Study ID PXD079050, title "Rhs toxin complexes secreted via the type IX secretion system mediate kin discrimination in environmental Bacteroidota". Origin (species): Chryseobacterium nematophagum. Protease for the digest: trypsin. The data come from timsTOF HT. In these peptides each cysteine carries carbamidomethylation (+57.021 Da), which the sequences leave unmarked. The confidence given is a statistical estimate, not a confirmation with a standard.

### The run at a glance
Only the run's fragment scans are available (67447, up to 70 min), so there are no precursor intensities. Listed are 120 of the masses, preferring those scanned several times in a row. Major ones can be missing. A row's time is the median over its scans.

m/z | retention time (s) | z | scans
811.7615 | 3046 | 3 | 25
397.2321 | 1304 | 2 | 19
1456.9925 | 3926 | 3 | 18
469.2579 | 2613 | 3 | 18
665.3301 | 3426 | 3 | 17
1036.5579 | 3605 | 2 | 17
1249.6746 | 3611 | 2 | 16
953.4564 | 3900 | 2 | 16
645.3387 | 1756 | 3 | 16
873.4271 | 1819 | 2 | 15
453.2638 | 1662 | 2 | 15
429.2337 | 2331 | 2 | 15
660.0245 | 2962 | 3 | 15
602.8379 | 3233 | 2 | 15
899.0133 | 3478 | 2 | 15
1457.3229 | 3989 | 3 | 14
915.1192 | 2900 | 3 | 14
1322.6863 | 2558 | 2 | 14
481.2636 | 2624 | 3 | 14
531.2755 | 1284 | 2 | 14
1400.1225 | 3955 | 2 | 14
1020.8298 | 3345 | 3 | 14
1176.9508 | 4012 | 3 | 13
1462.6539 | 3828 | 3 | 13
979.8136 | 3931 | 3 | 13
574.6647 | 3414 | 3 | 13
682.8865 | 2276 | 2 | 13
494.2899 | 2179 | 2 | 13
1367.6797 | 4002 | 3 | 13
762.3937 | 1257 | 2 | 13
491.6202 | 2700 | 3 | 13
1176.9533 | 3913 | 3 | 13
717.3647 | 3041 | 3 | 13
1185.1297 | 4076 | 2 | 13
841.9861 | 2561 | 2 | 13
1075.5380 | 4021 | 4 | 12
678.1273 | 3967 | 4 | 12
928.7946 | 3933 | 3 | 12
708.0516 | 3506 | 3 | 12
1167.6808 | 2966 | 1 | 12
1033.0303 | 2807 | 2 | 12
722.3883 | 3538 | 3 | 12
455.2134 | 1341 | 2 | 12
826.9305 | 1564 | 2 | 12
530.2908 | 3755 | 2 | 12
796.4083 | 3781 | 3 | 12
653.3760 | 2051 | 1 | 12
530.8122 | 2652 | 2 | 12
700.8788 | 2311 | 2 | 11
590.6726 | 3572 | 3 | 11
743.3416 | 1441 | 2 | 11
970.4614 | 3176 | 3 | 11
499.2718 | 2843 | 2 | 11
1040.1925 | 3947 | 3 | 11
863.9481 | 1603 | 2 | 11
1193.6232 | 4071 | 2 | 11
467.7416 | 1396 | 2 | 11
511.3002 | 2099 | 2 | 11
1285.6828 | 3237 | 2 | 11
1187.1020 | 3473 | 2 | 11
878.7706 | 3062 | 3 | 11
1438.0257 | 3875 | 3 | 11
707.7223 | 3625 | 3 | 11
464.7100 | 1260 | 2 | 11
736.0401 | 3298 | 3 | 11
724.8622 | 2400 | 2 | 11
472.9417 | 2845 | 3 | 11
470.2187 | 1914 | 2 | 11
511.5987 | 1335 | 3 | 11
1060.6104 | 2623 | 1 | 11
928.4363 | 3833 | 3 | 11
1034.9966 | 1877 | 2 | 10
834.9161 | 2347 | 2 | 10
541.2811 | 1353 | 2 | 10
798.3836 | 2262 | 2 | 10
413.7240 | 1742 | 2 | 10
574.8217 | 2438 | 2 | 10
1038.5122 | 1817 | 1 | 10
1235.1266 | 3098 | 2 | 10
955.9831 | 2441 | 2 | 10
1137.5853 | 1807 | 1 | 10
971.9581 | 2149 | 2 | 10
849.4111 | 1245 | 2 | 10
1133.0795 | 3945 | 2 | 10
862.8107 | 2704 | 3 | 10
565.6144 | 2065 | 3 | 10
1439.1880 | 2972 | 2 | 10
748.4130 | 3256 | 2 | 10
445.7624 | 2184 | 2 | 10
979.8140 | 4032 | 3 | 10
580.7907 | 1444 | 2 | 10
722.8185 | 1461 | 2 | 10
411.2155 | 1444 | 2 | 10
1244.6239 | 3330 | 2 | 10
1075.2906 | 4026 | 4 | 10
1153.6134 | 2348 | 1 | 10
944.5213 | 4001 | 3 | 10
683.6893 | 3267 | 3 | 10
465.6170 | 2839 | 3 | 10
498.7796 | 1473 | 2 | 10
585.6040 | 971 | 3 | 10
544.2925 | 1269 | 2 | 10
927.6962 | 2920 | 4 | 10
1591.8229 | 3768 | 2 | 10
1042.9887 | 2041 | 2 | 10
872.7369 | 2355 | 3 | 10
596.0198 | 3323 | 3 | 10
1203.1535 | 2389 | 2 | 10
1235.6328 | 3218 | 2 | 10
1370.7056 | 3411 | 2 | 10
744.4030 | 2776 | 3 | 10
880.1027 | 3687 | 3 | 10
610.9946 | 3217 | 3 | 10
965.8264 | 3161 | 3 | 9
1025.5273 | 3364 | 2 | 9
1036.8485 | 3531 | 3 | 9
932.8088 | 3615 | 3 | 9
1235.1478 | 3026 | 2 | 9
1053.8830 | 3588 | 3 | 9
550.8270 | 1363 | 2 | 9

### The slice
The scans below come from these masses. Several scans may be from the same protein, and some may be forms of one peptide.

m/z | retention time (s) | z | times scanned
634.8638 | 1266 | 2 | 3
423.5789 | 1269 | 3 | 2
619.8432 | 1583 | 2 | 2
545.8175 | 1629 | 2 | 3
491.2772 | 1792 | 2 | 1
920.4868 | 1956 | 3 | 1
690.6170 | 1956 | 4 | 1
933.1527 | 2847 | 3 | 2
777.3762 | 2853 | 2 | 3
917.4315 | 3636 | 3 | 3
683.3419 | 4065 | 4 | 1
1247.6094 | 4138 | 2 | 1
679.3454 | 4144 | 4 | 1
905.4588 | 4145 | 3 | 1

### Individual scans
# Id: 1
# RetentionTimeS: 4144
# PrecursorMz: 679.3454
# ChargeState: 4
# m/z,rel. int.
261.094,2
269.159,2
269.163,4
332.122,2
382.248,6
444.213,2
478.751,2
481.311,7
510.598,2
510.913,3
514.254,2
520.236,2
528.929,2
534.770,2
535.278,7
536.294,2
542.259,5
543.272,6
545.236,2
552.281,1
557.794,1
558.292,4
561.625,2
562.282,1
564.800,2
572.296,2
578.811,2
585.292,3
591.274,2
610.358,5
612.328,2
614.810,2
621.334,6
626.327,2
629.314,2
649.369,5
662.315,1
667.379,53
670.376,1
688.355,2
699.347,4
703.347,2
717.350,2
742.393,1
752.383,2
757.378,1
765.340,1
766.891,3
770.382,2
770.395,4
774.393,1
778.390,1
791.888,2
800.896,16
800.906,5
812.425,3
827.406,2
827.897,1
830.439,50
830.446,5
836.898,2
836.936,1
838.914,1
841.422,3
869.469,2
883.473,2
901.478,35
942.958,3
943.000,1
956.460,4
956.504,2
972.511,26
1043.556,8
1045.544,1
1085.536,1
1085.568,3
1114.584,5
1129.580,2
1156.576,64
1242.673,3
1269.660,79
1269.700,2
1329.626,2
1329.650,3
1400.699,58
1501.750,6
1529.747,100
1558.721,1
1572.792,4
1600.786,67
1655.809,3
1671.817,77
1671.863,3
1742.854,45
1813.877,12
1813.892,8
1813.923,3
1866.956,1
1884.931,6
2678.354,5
Ion assignments:
y_2 269.159
y_3 382.248
y_4 481.311
y_5 610.358
y_6 667.379
y_7 830.439
y_8 901.478
y_9 972.511
y_10 1043.556
y_11 1114.584
y_11^2+ 557.794
y_24^4+ 629.314
b_5 572.296
b_7 770.395
b_8 869.469
b_9 956.504
b_9^2+ 478.751
b_10 1085.536
b_10^2+ 543.272
b_11 1156.576
b_12 1269.660
b_13 1400.699
b_14 1529.747
b_15 1600.786
b_15^2+ 800.896
b_16 1671.817
b_17 1742.854
b_18 1813.892
b_19 1884.931
b_19^2+ 942.958
b_23^3+ 778.390
y_6-18 649.369
y_7-18 812.425
y_8-18 883.473
b_7-18 752.383
b_12-18^2+ 626.327
b_15-18^2+ 791.888
b_16-18^2+ 827.406
a_14 1501.750
a_15 1572.792
int PTVSE 514.254
int PTVSEA 585.292
Likeliest peptide: SIHPHPTVSEAIMEAAAAAYGEVIHI - secure, 99%
From: Dihydrolipoyl dehydrogenase (lpdA, A0A3M7TG06)

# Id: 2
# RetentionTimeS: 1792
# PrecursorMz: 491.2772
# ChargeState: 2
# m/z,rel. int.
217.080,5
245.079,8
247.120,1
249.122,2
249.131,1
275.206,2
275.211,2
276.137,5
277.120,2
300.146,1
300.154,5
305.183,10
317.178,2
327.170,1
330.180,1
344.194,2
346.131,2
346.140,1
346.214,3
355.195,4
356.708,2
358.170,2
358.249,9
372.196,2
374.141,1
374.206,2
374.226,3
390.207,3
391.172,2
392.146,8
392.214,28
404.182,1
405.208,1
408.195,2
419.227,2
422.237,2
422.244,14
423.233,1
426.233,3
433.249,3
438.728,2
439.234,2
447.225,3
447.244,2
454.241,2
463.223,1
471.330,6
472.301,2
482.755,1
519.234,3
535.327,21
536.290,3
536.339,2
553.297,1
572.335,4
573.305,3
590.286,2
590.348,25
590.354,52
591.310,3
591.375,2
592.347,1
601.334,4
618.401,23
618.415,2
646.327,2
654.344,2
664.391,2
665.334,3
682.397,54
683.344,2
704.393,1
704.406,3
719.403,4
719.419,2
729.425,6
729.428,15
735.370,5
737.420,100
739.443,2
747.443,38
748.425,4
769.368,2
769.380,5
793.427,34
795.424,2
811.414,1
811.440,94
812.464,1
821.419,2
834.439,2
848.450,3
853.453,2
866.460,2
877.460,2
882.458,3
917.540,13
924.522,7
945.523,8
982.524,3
Ion assignments:
y_2 275.206
y_3 422.244
y_4 535.327
y_5 682.397
y_6 811.440
y_7 924.522
b_3 300.154
b_4 447.225
y_4-64 471.330
y_5-64 618.401
y_6-64 747.443
y_6-18 793.427
a_4 419.227
int FLM[+15.9949] 408.195
int FLM[+15.9949]K 536.290
Likeliest peptide: GIEFLM[+15.9949]KK - secure, 99%
From: Dihydrolipoyl dehydrogenase (lpdA, A0A3M7TG06)

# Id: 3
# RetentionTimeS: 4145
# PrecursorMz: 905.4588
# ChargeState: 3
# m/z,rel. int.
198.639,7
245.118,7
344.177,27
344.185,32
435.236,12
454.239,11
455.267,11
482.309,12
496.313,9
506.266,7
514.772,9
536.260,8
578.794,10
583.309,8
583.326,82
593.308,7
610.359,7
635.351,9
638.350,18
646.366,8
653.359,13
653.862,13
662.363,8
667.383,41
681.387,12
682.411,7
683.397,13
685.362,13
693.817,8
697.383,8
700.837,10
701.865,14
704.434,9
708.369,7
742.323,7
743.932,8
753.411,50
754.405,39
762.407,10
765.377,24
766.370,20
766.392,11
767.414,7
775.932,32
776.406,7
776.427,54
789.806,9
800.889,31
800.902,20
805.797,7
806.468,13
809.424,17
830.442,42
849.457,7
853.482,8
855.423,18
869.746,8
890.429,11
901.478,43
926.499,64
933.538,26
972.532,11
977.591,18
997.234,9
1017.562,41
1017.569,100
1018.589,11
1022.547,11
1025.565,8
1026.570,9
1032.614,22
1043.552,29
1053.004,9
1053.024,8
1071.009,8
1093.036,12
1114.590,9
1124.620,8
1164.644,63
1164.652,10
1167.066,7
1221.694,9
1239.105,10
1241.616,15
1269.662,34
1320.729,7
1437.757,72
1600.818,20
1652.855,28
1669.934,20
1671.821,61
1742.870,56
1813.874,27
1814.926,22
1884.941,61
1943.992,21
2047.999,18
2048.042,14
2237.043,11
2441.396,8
Same neutral mass as scan 1, at another charge and at about the same time. Recurring here: scan 1's b_19, y_5, y_6, y_7, y_8, y_9, y_10 and y_11.
Ion assignments:
y_5 610.359
y_6 667.383
y_7 830.442
y_8 901.478
y_9 972.532
y_10 1043.552
y_11 1114.590
y_12^2+ 593.308
b_4 435.236
b_11^2+ 578.794
b_12 1269.662
b_14^2+ 765.377
b_15^2+ 800.889
b_16 1671.821
b_17 1742.870
b_18 1813.874
b_19 1884.941
b_20 2047.999
b_21^2+ 1053.004
b_23^2+ 1167.066
Likeliest peptide: SIHPHPTVSEAIMEAAAAAYGEVIHI - probable, 90%
From: Dihydrolipoyl dehydrogenase (lpdA, A0A3M7TG06)

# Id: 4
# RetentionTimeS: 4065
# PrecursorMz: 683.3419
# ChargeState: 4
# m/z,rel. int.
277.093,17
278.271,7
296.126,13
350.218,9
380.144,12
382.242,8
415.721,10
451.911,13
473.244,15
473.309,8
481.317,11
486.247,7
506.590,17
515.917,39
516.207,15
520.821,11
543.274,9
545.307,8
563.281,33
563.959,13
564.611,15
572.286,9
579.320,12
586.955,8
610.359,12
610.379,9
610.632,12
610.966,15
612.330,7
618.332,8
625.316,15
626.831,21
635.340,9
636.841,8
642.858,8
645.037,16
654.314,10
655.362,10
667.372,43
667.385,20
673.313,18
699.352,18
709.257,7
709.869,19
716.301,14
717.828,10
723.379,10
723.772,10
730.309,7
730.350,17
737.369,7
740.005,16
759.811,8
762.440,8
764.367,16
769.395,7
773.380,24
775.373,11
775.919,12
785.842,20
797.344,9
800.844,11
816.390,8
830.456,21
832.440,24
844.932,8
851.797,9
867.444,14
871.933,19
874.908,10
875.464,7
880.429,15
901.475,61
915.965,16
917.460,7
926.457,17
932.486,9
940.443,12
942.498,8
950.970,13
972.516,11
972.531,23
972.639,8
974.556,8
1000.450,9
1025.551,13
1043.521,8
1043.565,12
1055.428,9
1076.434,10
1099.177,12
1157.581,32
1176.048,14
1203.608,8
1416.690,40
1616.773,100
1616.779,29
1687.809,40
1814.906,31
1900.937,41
Against scan 3, the neutral mass is about 15.98 Da heavier. The peaks in common include scan 3's y_5, y_6, y_7, y_8, y_9 and y_10. Moved by the same mass, divided by the ion's charge: that scan's b_14^2+ to 773.380, b_16 to 1687.809, b_19 to 1900.937.
Ion assignments:
y_3 382.242
y_4 481.317
y_5 610.359
y_6 667.372
y_7 830.456
y_7^2+ 415.721
y_8 901.475
y_9 972.516
y_10 1043.565
b_5 572.286
b_10^2+ 543.274
b_12^2+ 635.340
b_13 1416.690
b_14^2+ 773.380
b_14^3+ 515.917
b_15 1616.773
b_16 1687.809
b_16^3+ 563.281
b_17^3+ 586.955
b_18^3+ 610.632
b_19 1900.937
b_19^2+ 950.970
y_10-18 1025.551
b_14-18^2+ 764.367
int VIH 350.218
b_18^3+ M+1 610.966
Likeliest peptide: SIHPHPTVSEAIM[+15.9949]EAAAAAYGEVIHI - secure, 99%
From: Dihydrolipoyl dehydrogenase (lpdA, A0A3M7TG06)

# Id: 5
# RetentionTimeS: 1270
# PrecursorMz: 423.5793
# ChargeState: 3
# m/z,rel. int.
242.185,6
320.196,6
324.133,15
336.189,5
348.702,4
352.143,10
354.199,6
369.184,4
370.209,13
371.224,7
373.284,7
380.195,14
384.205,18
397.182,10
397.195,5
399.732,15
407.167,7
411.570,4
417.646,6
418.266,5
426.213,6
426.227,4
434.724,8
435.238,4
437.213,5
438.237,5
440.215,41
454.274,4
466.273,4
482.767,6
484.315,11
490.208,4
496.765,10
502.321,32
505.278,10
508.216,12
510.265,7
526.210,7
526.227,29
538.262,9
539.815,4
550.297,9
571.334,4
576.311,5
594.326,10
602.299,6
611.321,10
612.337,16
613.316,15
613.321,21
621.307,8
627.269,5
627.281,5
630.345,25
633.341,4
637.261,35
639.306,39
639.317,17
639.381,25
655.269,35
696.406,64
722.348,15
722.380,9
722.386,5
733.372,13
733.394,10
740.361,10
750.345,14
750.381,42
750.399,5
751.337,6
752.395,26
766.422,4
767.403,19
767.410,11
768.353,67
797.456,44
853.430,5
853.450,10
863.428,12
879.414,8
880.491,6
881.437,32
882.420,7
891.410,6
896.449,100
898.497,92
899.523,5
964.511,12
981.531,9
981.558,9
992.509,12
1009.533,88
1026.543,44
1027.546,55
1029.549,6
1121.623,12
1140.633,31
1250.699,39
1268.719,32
Ion assignments:
y_3 373.284
y_4 502.321
y_5 639.381
y_5^2+ 320.196
y_6 696.406
y_6^2+ 348.702
y_7 797.456
y_8 898.497
y_9 1027.546
y_10 1140.633
b_2 242.185
b_3 371.224
b_6 630.345
b_7 767.403
b_7^2+ 384.205
b_8 896.449
b_9 1009.533
b_9^2+ 505.278
y_4-18 484.315
y_8-18 880.491
b_3-17 354.199
b_4-18 454.274
b_6-18 612.337
b_6-17 613.321
b_7-17 750.381
b_8-17 879.414
b_8-17^2+ 440.215
b_9-17 992.509
b_9-17^2+ 496.765
a_9 981.531
p 1268.719
int GHE 324.133
int HEI 380.195
int TTGH 397.182
int GHEI 437.213
Likeliest peptide: KLETTGHEIIK - secure, 99%
From: Dihydrolipoyl dehydrogenase (lpdA, A0A3M7TG06)

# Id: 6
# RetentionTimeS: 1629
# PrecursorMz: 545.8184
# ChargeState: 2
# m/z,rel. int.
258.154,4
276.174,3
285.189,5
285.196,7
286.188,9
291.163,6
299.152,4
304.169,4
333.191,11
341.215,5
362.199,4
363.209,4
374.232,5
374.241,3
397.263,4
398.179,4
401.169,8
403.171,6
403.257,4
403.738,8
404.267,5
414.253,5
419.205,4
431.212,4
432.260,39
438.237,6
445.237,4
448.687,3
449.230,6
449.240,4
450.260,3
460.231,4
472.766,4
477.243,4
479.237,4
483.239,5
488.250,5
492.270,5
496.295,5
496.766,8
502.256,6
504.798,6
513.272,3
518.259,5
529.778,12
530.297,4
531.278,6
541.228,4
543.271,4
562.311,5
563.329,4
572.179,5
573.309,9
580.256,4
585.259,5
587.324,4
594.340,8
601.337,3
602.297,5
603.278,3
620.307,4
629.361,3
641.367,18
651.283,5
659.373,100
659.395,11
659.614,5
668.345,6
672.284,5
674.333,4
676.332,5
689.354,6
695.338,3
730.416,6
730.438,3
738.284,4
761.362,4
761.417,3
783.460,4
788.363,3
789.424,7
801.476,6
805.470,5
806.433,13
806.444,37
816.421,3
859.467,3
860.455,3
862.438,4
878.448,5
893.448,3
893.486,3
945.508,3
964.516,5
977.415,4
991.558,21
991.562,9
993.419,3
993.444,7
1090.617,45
Ion assignments:
y_3 291.163
y_4 362.199
y_5 449.240
y_6 562.311
y_7 659.373
y_8 806.444
y_10 991.558
b_3 285.189
b_4 432.260
b_10^2+ 472.766
y_7-18 641.367
y_8-17 789.424
b_4-18 414.253
a_4 404.267
int GKF 333.191
Likeliest peptide: VGKFPLSASGK - secure, 99%
From: Dihydrolipoyl dehydrogenase (lpdA, A0A3M7TG06)

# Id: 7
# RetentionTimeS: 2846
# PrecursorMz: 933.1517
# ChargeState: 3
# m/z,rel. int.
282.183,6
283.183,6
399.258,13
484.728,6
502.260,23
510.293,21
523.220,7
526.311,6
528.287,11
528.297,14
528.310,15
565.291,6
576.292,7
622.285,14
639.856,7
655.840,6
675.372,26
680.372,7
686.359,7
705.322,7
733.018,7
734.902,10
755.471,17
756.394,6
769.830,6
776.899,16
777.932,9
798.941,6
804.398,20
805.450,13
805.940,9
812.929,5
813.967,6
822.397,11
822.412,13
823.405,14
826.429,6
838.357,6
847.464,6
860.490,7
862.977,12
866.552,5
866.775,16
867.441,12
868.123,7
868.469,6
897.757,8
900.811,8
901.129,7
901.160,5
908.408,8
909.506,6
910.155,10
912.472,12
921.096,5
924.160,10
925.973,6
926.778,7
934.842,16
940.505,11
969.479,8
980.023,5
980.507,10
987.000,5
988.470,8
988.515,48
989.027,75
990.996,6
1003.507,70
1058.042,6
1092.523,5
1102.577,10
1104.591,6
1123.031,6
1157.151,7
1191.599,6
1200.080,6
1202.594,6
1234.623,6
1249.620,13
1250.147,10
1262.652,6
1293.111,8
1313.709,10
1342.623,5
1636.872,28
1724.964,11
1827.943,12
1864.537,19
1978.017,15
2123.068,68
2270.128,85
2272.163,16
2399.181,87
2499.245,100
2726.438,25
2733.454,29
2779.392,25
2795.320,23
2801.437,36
Ion assignments:
y_13^2+ 776.899
y_14^2+ 826.429
y_17^2+ 988.515
y_18 2123.068
y_19 2270.128
y_20 2399.181
y_20^2+ 1200.080
y_21^2+ 1249.620
b_4 399.258
b_5 528.297
b_6 675.372
b_7 822.412
b_20 2272.163
y_17-17^2+ 980.023
y_20-17^2+ 1191.599
b_3-18 282.183
b_5-18 510.293
b_7-18 804.398
int VEFM[+15.9949] 523.220
Likeliest peptide: VTVVEFM[+15.9949]PNIVPVEDEEISKHLEK - probable, 90%
From: Dihydrolipoyl dehydrogenase (lpdA, A0A3M7TG06)

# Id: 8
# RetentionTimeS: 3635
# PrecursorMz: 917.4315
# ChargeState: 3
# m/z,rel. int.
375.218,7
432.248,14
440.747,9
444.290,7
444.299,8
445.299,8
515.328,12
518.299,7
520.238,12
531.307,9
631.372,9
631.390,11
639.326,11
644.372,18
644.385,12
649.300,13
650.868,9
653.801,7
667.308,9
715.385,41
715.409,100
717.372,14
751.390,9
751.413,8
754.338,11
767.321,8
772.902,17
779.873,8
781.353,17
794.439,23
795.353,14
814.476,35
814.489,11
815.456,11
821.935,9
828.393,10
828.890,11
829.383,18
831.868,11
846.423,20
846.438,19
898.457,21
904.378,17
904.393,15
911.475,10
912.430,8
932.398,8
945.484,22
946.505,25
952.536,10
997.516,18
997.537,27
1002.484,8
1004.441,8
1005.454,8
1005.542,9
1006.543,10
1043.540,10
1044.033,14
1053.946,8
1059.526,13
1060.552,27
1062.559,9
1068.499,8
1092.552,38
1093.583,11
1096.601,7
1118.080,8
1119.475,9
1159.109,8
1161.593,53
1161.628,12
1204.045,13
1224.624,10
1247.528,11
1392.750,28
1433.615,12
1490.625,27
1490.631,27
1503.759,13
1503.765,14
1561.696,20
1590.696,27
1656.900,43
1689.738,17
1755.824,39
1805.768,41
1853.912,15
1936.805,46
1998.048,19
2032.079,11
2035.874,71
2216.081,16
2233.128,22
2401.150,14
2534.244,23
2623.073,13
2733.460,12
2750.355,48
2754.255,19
Ion assignments:
y_4 444.290
y_5 515.328
y_6 644.372
y_7 715.409
y_8 814.476
y_10 1060.552
y_11 1161.593
y_15 1503.759
y_22 2401.150
b_5 649.300
b_10 1247.528
b_12 1433.615
b_13 1490.625
b_14^2+ 795.353
b_16 1805.768
b_17 1936.805
b_18 2035.874
b_19^2+ 1053.946
Likeliest peptide: YGEWLGCHMIGEGVTDMVAEAVVAR - secure, 99%
From: Dihydrolipoyl dehydrogenase (lpdA, A0A3M7TG06)

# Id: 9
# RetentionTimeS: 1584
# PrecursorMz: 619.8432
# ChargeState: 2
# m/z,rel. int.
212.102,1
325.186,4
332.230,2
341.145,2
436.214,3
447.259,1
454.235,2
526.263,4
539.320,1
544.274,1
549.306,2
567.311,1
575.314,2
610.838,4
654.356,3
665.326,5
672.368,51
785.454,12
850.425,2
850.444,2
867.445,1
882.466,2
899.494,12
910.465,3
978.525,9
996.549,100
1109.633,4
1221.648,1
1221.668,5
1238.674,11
Ion assignments:
y_3 332.230
y_4 447.259
y_5 575.314
y_6 672.368
y_7 785.454
y_8 899.494
y_9 996.549
y_10 1109.633
b_4 454.235
b_5 567.311
y_6-18 654.356
y_8-17 882.466
b_4-18 436.214
b_5-18 549.306
a_5 539.320
p-18^2+ 610.838
p 1238.674
int PN 212.102
int LPN 325.186
int PQD 341.145
int PQDGK 526.263
int PNLPQD 665.326
Likeliest peptide: ELPNLPQDGKK - secure, 99%
From: Dihydrolipoyl dehydrogenase (lpdA, A0A3M7TG06)

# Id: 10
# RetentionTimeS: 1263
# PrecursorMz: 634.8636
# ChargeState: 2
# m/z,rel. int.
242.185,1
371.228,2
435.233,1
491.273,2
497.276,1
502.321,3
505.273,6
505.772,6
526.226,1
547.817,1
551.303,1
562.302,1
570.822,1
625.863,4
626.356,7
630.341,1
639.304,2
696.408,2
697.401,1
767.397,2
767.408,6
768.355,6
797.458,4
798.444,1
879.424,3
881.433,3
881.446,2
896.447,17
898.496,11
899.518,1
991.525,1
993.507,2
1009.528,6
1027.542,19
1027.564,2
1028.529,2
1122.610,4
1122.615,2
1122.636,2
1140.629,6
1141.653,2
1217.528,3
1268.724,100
The same neutral mass as scan 5, in a different charge state and at about the same time. Recurring here: that scan's b_9, b_9^2+, y_4, y_6, y_7, y_8, y_9 and y_10.
Ion assignments:
y_4 502.321
y_6 696.408
y_7 797.458
y_8 898.496
y_9 1027.542
y_10 1140.629
y_10^2+ 570.822
b_2 242.185
b_3 371.228
b_6 630.341
b_7 767.408
b_8 896.447
b_9 1009.528
b_9^2+ 505.273
b_10 1122.615
y_10-17^2+ 562.302
b_8-17 879.424
b_9-18 991.525
p-18^2+ 625.863
p-17^2+ 626.356
p 1268.724
b_9^2+ M+1 505.772
Likeliest peptide: KLETTGHEIIK - secure, 99%
From: Dihydrolipoyl dehydrogenase (lpdA, A0A3M7TG06)

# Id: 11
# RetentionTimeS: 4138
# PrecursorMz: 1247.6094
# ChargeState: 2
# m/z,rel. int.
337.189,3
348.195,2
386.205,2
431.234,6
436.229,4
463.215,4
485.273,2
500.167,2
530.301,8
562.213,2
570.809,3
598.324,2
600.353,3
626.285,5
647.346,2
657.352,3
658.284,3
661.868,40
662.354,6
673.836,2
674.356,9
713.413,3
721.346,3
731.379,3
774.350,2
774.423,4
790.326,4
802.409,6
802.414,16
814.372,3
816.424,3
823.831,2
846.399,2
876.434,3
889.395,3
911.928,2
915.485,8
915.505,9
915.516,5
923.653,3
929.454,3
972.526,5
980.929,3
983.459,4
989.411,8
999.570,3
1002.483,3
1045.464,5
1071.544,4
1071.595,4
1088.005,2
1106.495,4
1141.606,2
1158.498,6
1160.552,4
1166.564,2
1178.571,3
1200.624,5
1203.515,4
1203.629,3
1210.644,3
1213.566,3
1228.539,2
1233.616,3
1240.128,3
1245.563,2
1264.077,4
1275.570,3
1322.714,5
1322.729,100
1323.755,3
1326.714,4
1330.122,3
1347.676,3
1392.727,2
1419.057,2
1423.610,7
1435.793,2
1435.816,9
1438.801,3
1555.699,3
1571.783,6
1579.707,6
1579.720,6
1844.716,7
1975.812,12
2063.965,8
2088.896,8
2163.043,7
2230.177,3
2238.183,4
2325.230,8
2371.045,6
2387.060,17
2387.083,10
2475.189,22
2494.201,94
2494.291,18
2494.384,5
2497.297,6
Ion assignments:
y_4 436.229
y_7 814.372
y_12 1423.610
y_14 1579.707
y_20 2063.965
y_21 2163.043
b_4 431.234
b_5 530.301
b_7 674.356
b_8 731.379
b_9 802.414
b_10 915.505
b_11 972.526
b_12 1071.595
b_13 1200.624
b_14 1347.676
a_9 774.423
p 2494.201
Likeliest peptide: SMIVVGSGAIGVEFADFYNTMGTK - probable, 90%
From: Dihydrolipoyl dehydrogenase (lpdA, A0A3M7TG06)

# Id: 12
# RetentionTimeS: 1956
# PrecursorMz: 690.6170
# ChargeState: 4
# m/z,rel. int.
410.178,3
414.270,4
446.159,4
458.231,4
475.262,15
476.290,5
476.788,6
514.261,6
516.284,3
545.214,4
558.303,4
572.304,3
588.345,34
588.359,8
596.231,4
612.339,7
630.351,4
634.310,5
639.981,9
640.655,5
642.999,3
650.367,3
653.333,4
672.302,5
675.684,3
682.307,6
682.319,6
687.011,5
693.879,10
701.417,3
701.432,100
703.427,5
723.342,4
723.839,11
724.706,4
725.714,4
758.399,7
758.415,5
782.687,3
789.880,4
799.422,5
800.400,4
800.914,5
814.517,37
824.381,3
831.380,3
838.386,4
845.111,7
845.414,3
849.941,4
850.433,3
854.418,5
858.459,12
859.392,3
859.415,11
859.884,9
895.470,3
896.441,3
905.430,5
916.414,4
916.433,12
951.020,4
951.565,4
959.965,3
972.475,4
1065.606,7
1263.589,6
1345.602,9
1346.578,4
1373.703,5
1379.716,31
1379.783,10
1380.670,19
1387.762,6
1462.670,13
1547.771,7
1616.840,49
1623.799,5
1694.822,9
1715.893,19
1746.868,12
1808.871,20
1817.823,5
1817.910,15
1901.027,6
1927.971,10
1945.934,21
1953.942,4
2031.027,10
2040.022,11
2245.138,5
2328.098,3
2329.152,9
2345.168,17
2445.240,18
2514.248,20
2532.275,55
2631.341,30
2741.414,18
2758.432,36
Ion assignments:
y_5 475.262
y_6 588.345
y_7 701.432
y_8 814.517
y_9 951.565
y_9^2+ 476.290
y_10 1065.606
y_12^2+ 612.339
y_13^2+ 693.879
y_14^2+ 758.399
y_15 1616.840
y_16 1715.893
y_16^2+ 858.459
y_18 1901.027
y_18^2+ 951.020
y_21 2245.138
y_23 2445.240
y_24 2532.275
y_25 2631.341
b_4 414.270
b_6 630.351
b_8 859.415
b_9 916.433
b_11^2+ 572.304
b_13 1373.703
b_15 1623.799
b_16 1694.822
b_17 1808.871
b_18 1945.934
b_19^3+ 687.011
b_20^3+ 724.706
b_24 2514.248
y_5-17 458.231
y_15-17^2+ 800.400
y_16-17^2+ 849.941
y_22-17 2329.152
b_10-17^2+ 514.261
b_17-17^2+ 896.441
int SANH 410.178
y_9^2+ M+1 476.788
Likeliest peptide: KVSVTDNDGKVTEYSANHIIIATGAR - secure, 99%
From: Dihydrolipoyl dehydrogenase (lpdA, A0A3M7TG06)

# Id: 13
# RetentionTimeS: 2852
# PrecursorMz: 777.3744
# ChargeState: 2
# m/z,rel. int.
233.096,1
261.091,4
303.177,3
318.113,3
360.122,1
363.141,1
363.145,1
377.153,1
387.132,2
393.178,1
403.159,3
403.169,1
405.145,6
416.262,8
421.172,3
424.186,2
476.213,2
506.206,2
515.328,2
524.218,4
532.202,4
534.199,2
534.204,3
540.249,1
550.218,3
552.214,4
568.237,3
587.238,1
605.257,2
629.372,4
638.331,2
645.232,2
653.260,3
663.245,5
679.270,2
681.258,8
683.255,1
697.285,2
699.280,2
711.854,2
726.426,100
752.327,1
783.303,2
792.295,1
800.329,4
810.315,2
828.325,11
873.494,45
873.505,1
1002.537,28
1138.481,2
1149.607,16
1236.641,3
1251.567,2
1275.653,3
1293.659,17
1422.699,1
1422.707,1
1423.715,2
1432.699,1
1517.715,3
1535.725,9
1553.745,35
Ion assignments:
y_2 303.177
y_3 416.262
y_4 515.328
y_5 629.372
y_6 726.426
y_7 873.494
y_8 1002.537
y_9 1149.607
y_10 1236.641
y_11 1293.659
y_12 1422.699
y_12^2+ 711.854
b_2 261.091
b_3 318.113
b_4 405.145
b_5 552.214
b_6 681.258
b_7 828.325
b_10 1138.481
b_11 1251.567
y_11-18 1275.653
y_11-18^2+ 638.331
b_4-18 387.132
b_5-18 534.204
b_6-18 663.245
b_7-18 810.315
a_2 233.096
a_5 524.218
a_6 653.260
a_7 800.329
p 1553.745
int EGSF 421.172
int FEF 424.186
Likeliest peptide: MEGSFEFPNVIQR - secure, 99%
From: Dihydrolipoyl dehydrogenase (lpdA, A0A3M7TG06)

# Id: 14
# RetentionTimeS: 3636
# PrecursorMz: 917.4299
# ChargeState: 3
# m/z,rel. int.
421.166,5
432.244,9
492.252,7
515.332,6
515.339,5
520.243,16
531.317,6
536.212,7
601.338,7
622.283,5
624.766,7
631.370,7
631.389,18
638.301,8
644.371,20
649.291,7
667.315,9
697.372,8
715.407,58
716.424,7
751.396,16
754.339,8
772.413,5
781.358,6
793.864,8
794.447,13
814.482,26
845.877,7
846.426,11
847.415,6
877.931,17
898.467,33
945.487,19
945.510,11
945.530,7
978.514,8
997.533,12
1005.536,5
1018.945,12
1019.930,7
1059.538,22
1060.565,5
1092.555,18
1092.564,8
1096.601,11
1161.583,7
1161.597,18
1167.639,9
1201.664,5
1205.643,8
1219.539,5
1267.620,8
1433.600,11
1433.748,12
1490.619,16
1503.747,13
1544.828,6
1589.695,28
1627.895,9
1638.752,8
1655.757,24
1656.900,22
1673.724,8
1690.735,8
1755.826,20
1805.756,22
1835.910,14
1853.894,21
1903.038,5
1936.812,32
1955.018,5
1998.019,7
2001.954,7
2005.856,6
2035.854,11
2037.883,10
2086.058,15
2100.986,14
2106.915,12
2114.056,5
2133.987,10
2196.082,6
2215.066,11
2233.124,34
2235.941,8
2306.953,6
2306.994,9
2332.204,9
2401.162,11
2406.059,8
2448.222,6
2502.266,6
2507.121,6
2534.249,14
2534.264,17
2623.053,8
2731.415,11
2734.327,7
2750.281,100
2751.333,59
Same precursor as scan 8 and at about the same time. Shared peaks include that scan's y_5, y_6, y_7, y_8, y_10, y_11, y_15 and y_22.
Ion assignments:
y_5 515.332
y_6 644.371
y_7 715.407
y_8 814.482
y_9 945.510
y_10 1060.565
y_11 1161.597
y_15 1503.747
y_21 2215.066
y_22 2401.162
b_4 536.212
b_5 649.291
b_12 1433.600
b_13 1490.619
b_14 1589.695
b_15 1690.735
b_15^2+ 845.877
b_16 1805.756
b_17 1936.812
b_18 2035.854
b_19 2106.915
b_20 2235.941
b_21 2306.994
b_22 2406.059
p 2750.281
Likeliest peptide: YGEWLGCHMIGEGVTDMVAEAVVAR - secure, 99%
From: Dihydrolipoyl dehydrogenase (lpdA, A0A3M7TG06)

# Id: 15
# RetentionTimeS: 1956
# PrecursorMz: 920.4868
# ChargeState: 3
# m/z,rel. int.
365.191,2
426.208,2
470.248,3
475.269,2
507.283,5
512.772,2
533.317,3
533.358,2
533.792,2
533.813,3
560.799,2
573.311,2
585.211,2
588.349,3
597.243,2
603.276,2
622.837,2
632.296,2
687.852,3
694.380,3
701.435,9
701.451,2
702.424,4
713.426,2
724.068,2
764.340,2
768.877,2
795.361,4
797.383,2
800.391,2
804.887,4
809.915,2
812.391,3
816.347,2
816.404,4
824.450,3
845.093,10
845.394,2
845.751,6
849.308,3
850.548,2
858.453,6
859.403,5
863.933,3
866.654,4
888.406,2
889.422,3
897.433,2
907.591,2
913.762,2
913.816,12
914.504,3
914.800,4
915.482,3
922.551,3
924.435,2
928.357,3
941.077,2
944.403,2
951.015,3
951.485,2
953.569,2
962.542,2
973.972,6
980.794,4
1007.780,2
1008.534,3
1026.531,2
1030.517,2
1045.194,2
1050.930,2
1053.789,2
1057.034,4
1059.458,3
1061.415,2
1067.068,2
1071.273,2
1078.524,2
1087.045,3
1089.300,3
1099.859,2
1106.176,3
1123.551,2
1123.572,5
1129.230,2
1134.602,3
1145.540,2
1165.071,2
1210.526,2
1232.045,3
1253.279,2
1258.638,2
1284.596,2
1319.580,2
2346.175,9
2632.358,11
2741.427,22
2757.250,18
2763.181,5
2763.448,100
The same neutral mass as scan 12, at another charge and at about the same time. The peaks in common include scan 12's b_8, y_5, y_6, y_7, y_16^2+ and y_18^2+.
Ion assignments:
y_5 475.269
y_6 588.349
y_7 701.435
y_10^2+ 533.317
y_16^2+ 858.453
y_18^2+ 951.015
y_19^2+ 1008.534
y_22 2346.175
b_8 859.403
b_12^2+ 622.837
b_14^2+ 768.877
b_15^2+ 812.391
y_20-17^2+ 1057.034
y_22-17^2+ 1165.071
b_10-18 1026.531
p-17^3+ 914.800
Likeliest peptide: KVSVTDNDGKVTEYSANHIIIATGAR - probable, 90%
From: Dihydrolipoyl dehydrogenase (lpdA, A0A3M7TG06)

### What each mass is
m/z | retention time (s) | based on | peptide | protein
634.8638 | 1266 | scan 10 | KLETTGHEIIK | lpdA
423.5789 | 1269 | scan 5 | KLETTGHEIIK | lpdA
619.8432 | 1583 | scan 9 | ELPNLPQDGKK | lpdA
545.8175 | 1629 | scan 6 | VGKFPLSASGK | lpdA
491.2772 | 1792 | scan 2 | GIEFLM[+15.9949]KK | lpdA
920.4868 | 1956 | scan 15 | KVSVTDNDGKVTEYSANHIIIATGAR | lpdA
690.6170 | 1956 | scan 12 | KVSVTDNDGKVTEYSANHIIIATGAR | lpdA
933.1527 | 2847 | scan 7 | VTVVEFM[+15.9949]PNIVPVEDEEISKHLEK | lpdA
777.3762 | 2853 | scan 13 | MEGSFEFPNVIQR | lpdA
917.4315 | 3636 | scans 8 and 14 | YGEWLGCHMIGEGVTDMVAEAVVAR | lpdA
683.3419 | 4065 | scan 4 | SIHPHPTVSEAIM[+15.9949]EAAAAAYGEVIHI | lpdA
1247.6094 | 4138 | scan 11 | SMIVVGSGAIGVEFADFYNTMGTK | lpdA
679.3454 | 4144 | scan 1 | SIHPHPTVSEAIMEAAAAAYGEVIHI | lpdA
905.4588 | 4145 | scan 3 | SIHPHPTVSEAIMEAAAAAYGEVIHI | lpdA

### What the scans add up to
- Scans 1, 2, 3, 4, 5, 6, 7, 8, 9, 10, 11, 12, 13, 14 and 15: 10 peptides of Dihydrolipoyl dehydrogenase (lpdA, A0A3M7TG06). These scans cover residues 72-84, 95-102, 119-144, 147-157, 173-220, 372-382 and 401-462 of its 462 residues.